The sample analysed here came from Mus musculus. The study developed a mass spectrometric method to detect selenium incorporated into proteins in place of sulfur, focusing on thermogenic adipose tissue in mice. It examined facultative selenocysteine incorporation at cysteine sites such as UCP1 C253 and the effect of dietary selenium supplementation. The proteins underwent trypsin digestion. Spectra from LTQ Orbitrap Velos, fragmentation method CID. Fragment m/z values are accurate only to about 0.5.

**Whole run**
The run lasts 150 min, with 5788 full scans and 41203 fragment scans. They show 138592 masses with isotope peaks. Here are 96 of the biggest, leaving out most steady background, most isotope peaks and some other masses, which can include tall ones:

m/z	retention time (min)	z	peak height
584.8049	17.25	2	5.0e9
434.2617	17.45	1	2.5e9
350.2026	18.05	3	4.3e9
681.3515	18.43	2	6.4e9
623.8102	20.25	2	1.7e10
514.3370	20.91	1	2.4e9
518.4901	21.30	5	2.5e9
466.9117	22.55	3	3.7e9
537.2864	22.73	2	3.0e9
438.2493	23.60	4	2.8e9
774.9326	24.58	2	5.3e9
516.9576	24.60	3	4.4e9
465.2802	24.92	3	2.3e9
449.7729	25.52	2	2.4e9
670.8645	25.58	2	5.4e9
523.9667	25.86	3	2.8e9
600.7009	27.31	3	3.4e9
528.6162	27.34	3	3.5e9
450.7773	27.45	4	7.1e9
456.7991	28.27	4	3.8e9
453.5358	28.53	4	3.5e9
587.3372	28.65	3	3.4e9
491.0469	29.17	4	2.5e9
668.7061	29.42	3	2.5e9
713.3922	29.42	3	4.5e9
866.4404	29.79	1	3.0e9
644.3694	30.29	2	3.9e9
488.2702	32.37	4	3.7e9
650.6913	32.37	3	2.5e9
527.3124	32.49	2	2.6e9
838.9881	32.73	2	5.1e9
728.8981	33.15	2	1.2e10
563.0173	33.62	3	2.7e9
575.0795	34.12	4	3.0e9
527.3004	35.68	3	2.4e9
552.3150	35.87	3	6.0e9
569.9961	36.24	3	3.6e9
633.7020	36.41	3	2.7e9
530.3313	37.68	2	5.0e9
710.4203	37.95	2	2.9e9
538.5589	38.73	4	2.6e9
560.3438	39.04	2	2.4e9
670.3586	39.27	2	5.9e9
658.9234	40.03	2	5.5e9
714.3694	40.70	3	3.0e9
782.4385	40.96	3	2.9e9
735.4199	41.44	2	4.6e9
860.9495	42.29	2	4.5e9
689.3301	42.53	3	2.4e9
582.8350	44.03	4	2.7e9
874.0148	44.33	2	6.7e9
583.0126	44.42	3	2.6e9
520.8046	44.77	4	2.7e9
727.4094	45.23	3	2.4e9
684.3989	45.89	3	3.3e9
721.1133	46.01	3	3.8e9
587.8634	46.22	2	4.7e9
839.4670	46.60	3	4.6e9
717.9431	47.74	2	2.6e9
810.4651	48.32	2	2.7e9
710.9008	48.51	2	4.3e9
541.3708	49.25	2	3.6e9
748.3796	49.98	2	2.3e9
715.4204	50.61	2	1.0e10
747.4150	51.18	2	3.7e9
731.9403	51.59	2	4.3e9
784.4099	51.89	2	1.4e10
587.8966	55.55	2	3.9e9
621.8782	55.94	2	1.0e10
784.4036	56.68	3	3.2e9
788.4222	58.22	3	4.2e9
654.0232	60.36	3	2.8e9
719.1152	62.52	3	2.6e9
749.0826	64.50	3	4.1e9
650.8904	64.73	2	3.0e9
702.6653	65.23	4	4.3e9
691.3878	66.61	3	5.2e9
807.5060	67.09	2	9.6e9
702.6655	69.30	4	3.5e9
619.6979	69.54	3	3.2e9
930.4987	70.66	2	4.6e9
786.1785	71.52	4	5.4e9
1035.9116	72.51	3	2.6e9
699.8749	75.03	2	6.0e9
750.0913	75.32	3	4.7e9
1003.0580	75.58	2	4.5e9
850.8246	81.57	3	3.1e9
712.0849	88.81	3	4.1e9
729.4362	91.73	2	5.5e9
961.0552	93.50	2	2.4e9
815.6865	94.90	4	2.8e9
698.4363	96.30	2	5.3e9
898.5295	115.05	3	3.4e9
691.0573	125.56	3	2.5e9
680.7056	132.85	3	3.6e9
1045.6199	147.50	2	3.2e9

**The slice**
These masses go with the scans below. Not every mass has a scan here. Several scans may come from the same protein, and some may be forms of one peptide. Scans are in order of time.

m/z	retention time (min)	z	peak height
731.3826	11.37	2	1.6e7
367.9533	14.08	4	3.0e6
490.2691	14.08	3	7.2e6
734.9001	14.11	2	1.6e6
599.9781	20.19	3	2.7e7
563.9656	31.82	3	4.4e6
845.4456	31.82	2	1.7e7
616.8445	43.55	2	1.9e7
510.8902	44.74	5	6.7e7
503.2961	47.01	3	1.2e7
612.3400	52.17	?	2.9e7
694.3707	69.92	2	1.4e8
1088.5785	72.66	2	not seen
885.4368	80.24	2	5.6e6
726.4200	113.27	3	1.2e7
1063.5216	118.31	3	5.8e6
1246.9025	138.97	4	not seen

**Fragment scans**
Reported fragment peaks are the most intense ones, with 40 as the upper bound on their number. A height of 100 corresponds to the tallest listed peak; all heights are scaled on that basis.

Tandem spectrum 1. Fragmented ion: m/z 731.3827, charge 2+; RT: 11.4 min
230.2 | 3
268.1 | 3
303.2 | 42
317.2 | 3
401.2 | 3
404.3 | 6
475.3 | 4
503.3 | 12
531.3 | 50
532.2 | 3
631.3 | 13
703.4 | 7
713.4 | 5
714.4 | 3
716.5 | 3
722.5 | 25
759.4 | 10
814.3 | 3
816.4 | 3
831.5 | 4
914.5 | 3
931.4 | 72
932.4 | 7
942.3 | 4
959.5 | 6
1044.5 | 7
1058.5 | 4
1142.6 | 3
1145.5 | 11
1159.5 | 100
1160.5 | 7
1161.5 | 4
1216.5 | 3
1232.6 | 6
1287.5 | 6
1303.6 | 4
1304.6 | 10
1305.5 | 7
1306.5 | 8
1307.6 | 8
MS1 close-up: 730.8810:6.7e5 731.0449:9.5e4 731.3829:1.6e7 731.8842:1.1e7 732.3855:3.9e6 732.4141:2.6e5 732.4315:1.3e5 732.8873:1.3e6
Peak assignments: 303.2: y(3) +GAR; 531.3: y(5) +LD; 703.4: y(7) +GD; 831.5: y(8) +Q; 959.5: y(9) +Q; 1058.5: y(10) +V; 1145.5: y(11) +S; 317.2: b(1) +(tmt)-S; 404.3: b(2) +S; 503.3: b(3) +V; 631.3: b(4) +Q; 759.4: b(5) +Q; 816.4: b(6) +G; 931.4: b(7) +D; 1044.5: b(8) +L; 1159.5: b(9) +D; 1216.5: b(10) +G; 1287.5: b(11) +A; 401.2: y(4)-17; 814.3: y(8)-17; 942.3: y(9)-17; 914.5: b(7)-17; 1142.6: b(9)-17; 475.3: a(3); 722.5: p-18^2; 532.2: y(5) M+1; 932.4: b(7) M+1; 1160.5: b(9) M+1
Candidate: (tmt)-SSVQQGDLDGAR (confidence 99%)

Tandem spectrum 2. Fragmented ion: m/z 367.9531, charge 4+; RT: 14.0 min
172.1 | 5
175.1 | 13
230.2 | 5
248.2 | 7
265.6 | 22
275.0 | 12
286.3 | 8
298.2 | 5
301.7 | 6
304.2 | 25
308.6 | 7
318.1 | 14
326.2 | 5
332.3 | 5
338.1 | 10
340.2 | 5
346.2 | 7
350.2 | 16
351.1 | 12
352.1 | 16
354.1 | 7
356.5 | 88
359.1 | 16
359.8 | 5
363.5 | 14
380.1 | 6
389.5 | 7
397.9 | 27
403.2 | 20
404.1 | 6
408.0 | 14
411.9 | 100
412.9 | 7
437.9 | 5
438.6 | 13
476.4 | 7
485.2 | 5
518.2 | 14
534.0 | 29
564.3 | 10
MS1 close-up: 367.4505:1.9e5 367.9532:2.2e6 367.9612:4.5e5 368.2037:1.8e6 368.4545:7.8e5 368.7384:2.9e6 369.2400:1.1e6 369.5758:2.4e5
Peak assignments: 175.1: y(1) +R; 304.2: y(2) +E; 403.2: y(3) +V; 518.2: y(4) +D; 411.9: b(4)^2; 476.4: b(5)^2 +E; 318.1: b(5)^3; 534.0: b(6)^2 +D; 356.5: b(6)^3; 363.5: p-18^4; 404.1: y(3) M+1
Candidate: (tmt)-RWIHEDVER (confidence 95%)

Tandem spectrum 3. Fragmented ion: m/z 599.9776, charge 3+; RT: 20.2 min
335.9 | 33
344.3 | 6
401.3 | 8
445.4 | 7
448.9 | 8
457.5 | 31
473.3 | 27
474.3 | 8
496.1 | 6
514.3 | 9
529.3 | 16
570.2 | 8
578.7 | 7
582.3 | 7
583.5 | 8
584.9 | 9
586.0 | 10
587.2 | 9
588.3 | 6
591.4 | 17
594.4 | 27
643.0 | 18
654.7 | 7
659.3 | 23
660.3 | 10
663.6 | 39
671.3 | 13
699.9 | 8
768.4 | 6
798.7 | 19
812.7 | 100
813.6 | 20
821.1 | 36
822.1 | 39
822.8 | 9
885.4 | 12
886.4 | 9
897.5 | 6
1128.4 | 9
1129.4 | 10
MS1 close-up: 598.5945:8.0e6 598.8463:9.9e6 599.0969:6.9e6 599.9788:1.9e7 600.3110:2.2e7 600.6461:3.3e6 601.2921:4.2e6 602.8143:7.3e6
Peak assignments: 401.3: y(3) +PER; 514.3: y(4) +L; 335.9: y(5)^2 +R; 457.5: y(7)^2 +QD; 570.2: y(9)^2 +PE; 663.6: y(10)^2 +W; 344.3: b(1) +(tmt)-N; 473.3: b(2) +E; 659.3: b(3) +W; 885.4: b(5) +PE; 1128.4: b(7) +QD; 643.0: b(8)^2 +R; 812.7: b(11)^2 +LPE; 768.4: y(6)-17; 445.4: a(2); 594.4: p-18^3; 474.3: b(2) M+1; 660.3: b(3) M+1; 886.4: b(5) M+1
Candidate: (tmt)-NEWPEQDRLPER (confidence 99%)

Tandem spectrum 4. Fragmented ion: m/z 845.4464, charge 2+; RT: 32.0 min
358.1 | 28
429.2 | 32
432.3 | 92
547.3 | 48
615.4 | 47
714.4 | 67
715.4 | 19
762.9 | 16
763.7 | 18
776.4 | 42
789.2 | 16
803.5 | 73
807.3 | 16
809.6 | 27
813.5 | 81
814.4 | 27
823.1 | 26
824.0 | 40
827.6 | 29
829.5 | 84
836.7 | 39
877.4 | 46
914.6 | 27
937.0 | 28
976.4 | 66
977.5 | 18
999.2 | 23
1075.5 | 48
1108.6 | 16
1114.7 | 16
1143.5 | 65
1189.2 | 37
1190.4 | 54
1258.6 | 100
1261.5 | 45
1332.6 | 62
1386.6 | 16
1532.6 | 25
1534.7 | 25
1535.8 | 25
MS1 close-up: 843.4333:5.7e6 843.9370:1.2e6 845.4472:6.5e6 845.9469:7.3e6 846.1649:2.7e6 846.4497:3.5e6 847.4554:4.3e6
Peak assignments: 432.3: y(4); 547.3: y(5) +D; 776.4: y(8) +GGD; 877.4: y(9) +T; 976.4: y(10) +V; 1075.5: y(11) +V; 1261.5: y(12) +W; 1332.6: y(13) +A; 358.1: b(1) +(tmt)-Q; 429.2: b(2) +A; 615.4: b(3) +W; 714.4: b(4) +V; 813.5: b(5) +V; 914.6: b(6) +T; 1143.5: b(9) +GGD; 1258.6: b(10) +D; 836.7: p-18^2; 715.4: b(4) M+1; 814.4: b(5) M+1; 977.5: y(10) M+1
Candidate: (tmt)-QAWVVTGGDDSGIR (confidence 99%)

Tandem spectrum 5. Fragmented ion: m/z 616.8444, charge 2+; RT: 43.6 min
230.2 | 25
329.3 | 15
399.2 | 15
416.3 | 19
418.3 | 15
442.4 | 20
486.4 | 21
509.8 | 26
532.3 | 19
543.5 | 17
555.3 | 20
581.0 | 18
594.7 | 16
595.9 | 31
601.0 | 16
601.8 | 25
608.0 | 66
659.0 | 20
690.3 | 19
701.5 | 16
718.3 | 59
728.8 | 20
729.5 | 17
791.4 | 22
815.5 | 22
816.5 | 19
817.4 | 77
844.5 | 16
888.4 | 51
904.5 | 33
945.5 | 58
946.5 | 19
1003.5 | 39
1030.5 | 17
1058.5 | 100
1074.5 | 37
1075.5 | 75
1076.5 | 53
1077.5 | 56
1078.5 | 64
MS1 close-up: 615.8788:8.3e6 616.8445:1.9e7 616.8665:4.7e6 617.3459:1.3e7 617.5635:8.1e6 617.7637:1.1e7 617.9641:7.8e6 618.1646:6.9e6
Peak assignments: 416.3: y(4); 701.5: y(6) +WV; 815.5: y(7) +N; 946.5: y(8) +M; 418.3: b(2) +(tmt)-GM; 532.3: b(3) +N; 718.3: b(4) +W; 817.4: b(5) +V; 888.4: b(6) +A; 945.5: b(7) +G; 1058.5: b(8) +L; 399.2: y(4)-17; 1030.5: a(8); 608.0: p-18^2
Candidate: (tmt)-GMNWVAGLR (confidence 99%)

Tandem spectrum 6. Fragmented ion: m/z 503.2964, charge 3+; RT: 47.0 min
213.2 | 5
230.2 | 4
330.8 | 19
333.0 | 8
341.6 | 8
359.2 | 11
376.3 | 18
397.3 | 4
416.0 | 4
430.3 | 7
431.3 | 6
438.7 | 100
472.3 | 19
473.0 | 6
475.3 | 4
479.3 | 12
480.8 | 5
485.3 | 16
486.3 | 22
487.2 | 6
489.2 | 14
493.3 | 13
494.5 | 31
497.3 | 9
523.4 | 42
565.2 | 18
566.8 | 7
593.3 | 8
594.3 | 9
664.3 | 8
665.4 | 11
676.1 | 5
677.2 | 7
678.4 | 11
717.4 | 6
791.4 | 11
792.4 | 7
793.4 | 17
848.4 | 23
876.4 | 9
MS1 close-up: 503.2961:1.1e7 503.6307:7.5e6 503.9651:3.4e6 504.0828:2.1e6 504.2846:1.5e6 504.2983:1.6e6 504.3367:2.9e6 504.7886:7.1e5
Peak assignments: 376.3: y(1) +K(tmt); 523.4: y(2) +F; 717.4: y(4) +GH; 472.3: y(6)^2 +LL; 565.2: b(3) +(tmt)-YGD; 678.4: b(4) +L; 791.4: b(5) +L; 848.4: b(6) +G; 493.3: b(7)^2 +H; 566.8: b(8)^2 +F; 330.8: y(3)^2 or b(4)-18^2; 359.2: y(4)^2 or y(1)-17; 497.3: p-18^3; 792.4: b(5) M+1
Candidate: (tmt)-YGDLLGHFK(tmt) (confidence 99%)

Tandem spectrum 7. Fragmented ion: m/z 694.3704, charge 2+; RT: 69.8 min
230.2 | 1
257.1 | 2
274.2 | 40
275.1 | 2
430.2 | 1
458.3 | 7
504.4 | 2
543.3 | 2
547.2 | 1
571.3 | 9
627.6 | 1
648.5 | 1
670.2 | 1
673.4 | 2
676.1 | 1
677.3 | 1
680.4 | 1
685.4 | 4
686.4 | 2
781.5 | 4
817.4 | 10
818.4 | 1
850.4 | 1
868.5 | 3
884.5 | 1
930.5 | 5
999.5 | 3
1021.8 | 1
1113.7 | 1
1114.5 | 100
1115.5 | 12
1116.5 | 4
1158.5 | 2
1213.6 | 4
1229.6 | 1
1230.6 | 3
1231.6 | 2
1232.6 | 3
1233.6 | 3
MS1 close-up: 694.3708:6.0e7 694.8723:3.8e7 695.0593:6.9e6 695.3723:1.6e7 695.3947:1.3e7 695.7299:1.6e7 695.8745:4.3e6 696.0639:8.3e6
Peak assignments: 274.2: y(2) +VR; 817.4: y(7); 930.5: y(8) +L; 458.3: b(1) +(tmt)-C(nem); 571.3: b(2) +L; 781.5: b(4) +PL; 868.5: b(5) +S; 999.5: b(6) +M; 1114.5: b(7) +D; 1213.6: b(8) +V; 430.2: a(1); 543.3: a(2); 685.4: p-18^2; 818.4: y(7) M+1; 1115.5: b(7) M+1
Candidate: (tmt)-C(nem)LPLSMDVR (confidence 99%)

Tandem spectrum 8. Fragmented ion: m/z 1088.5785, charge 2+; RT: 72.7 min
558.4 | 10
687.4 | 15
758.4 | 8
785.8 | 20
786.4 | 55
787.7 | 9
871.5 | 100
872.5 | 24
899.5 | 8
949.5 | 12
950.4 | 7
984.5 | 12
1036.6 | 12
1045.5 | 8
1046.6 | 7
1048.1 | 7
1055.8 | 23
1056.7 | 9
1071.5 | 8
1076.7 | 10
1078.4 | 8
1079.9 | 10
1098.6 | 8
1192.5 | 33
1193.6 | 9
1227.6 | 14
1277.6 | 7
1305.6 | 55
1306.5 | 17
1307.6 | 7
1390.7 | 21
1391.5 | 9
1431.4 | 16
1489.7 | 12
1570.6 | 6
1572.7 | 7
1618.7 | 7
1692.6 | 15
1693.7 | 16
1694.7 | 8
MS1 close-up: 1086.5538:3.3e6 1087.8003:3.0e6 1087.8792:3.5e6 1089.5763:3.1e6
Peak assignments: 871.5: y(5); 984.5: y(6) +I; 1098.6: y(7) +N; 1227.6: y(8) +E; 1390.7: y(9) +Y; 1489.7: y(10) +V; 1618.7: y(11) +E; 558.4: b(3) +(tmt)-QAE; 687.4: b(4) +E; 786.4: b(5) +V; 949.5: b(6) +Y; 1078.4: b(7) +E; 1192.5: b(8) +N; 1305.6: b(9) +I; 1572.7: b(12) +PGL; 758.4: a(5); 1277.6: a(9); 872.5: y(5) M+1; 950.4: b(6) M+1; 1193.6: b(8) M+1; 1306.5: b(9) M+1; 1391.5: y(9) M+1
Candidate: (tmt)-QAEEVYENIPGLC(nem)K(tmt) (confidence 99%)

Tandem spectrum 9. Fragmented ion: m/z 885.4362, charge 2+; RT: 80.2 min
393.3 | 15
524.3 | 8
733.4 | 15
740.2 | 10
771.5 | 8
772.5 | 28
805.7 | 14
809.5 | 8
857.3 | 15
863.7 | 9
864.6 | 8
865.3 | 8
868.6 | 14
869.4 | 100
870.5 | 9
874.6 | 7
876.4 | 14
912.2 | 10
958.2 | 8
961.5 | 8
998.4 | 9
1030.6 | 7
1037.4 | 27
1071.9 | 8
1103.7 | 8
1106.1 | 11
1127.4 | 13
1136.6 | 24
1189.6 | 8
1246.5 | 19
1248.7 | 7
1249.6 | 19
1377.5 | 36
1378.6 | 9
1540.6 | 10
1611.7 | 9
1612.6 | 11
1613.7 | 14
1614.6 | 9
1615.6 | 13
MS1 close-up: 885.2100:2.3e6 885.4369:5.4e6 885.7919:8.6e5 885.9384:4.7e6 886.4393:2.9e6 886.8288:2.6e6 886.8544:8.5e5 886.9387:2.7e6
Peak assignments: 733.4: y(6); 961.5: y(8) +VE; 1189.6: y(9) +C(nem); 1246.5: y(10) +G; 1377.5: y(11) +M; 524.3: b(2) +(tmt)-YM; 809.5: b(4) +GC(nem); 1037.4: b(6) +VE; 1136.6: b(7) +V; 1249.6: b(8) +L; 393.3: b(1) or y(3); 876.4: p-18^2; 1378.6: y(11) M+1
Candidate: (tmt)-YMGC(nem)VEVLQSMR (confidence 99%)

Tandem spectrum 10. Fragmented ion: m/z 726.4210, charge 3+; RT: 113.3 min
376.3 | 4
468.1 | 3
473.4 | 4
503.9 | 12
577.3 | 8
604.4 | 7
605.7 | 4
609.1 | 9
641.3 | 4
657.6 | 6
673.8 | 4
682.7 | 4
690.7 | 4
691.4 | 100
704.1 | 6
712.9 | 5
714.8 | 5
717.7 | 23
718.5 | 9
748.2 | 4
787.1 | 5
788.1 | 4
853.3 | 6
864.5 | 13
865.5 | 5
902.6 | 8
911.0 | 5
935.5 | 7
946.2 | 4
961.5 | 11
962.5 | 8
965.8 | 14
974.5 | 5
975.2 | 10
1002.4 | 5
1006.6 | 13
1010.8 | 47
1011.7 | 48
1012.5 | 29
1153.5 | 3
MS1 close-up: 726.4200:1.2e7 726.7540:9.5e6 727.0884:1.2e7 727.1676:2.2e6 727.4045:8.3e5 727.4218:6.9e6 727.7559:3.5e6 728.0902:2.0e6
Peak assignments: 376.3: y(1) +K(tmt); 902.6: y(12)^2; 946.2: y(13)^2 +S; 473.4: b(3) +(tmt)-GSV; 604.4: b(4) +M; 609.1: y(7)^2 or b(9)^2; 864.5: y(4) or b(6); 961.5: y(5) or b(7)
Candidate: (tmt)-GSVMLFPVRPC(nem)LFK(tmt) (confidence 98%)

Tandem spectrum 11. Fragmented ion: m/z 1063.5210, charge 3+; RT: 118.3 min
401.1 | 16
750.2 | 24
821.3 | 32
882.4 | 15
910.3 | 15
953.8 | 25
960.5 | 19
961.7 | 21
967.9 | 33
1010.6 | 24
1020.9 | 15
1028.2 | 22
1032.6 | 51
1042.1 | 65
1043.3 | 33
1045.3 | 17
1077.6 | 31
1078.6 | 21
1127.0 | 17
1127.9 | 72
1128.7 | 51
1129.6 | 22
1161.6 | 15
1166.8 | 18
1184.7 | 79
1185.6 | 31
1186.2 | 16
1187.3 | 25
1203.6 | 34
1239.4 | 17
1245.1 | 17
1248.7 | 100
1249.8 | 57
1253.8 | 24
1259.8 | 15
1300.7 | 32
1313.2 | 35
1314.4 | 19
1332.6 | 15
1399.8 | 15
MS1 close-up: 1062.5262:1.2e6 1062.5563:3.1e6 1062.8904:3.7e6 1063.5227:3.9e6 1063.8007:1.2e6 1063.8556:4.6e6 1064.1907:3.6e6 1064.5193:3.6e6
Peak assignments: 1077.6: y(9); 910.3: y(17)^2; 960.5: y(18)^2 +T; 1042.1: y(19)^2 +Y; 1127.9: y(21)^2 +TA; 1184.7: y(22)^2 +L; 1248.7: y(24)^2 +GA; 1313.2: y(25)^2 +E; 401.1: b(3) +C(nem)GD; 750.2: b(6) +YEG; 821.3: b(7) +A; 1161.6: y(10)-17; 961.7: b(18)-18^2; 1078.6: y(9) M+1
Candidate: C(nem)GDYEGALTAYTQALSLGATPQDQAILHR (confidence 90%)

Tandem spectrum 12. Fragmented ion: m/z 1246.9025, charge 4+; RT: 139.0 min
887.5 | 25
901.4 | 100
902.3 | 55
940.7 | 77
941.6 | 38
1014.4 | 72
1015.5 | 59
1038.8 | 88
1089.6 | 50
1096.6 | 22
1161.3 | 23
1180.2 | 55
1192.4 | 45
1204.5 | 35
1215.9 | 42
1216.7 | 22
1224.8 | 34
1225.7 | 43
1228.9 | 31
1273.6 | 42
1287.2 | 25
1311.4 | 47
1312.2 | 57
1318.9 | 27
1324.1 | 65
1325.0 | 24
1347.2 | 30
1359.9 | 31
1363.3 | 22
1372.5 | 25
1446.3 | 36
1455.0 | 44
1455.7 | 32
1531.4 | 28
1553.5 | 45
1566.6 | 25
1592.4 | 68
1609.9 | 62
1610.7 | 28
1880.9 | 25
Peak assignments: 1880.9: y(12); 1089.6: y(15)^2 +TPV; 1363.3: y(19)^2; 1592.4: y(23)^2; 901.4: b(6); 1180.2: b(17)^2; 1311.4: b(19)^2 +MM; 1455.0: b(21)^2 +WT; 1014.4: b(7) or b(14)^2; 902.3: b(6) M+1
Candidate: (tmt)-NSNENLLPGYLK(tmt)PETMVMMWTPVPN(deam)TEMSWDK(tmt)EGK(tmt) (confidence 40%); (tmt)-NSNENLLPGYLK(tmt)PETMVMMWTPVPNTEMSWDK(tmt)EGK(tmt) picked at isotope +1 (confidence 25%)
A deamidated peptide is hard to tell from a heavier isotope of the unmodified one.

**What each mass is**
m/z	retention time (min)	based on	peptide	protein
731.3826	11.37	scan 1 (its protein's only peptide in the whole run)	(tmt)-SSVQQGDLDGAR	Trarg1 (rests on one peptide)
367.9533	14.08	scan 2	(tmt)-RWIHEDVER	Calu
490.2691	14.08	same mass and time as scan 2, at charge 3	(tmt)-RWIHEDVER	Calu
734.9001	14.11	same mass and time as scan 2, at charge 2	(tmt)-RWIHEDVER	Calu
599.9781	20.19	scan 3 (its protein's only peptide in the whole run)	(tmt)-NEWPEQDRLPER	Ubiad1 (rests on one peptide)
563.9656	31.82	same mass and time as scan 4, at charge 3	(tmt)-QAWVVTGGDDSGIR	Wdr6
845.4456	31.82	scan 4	(tmt)-QAWVVTGGDDSGIR	Wdr6
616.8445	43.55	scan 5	(tmt)-GMNWVAGLR	Wdr6
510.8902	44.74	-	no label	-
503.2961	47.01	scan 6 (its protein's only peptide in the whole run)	(tmt)-YGDLLGHFK(tmt)	Cln5 (rests on one peptide)
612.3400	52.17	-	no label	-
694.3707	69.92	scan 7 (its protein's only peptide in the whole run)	(tmt)-C(nem)LPLSMDVR	Decr2 (rests on one peptide)
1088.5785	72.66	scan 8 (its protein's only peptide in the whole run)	(tmt)-QAEEVYENIPGLC(nem)K(tmt)	Ranbp6 (rests on one peptide)
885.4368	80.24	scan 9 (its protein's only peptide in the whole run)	(tmt)-YMGC(nem)VEVLQSMR	Shc1 (rests on one peptide)
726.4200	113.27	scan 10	(tmt)-GSVMLFPVRPC(nem)LFK(tmt)	Wdr6
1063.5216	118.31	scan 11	C(nem)GDYEGALTAYTQALSLGATPQDQAILHR	Unc45a
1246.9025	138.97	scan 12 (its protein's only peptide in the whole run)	(tmt)-NSNENLLPGYLK(tmt)PETMVMMWTPVPN(deam)TEMSWDK(tmt)EGK(tmt) (only a guess)	Lactb, if the peptide is right (rests on one peptide)

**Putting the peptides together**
- Scans 4, 5 and 10: 3 peptides of tRNA (34-2'-O)-methyltransferase regulator WDR6 (Wdr6, Q99ME2). These scans cover residues 310-323, 513-526 and 612-620 of its 1125 residues.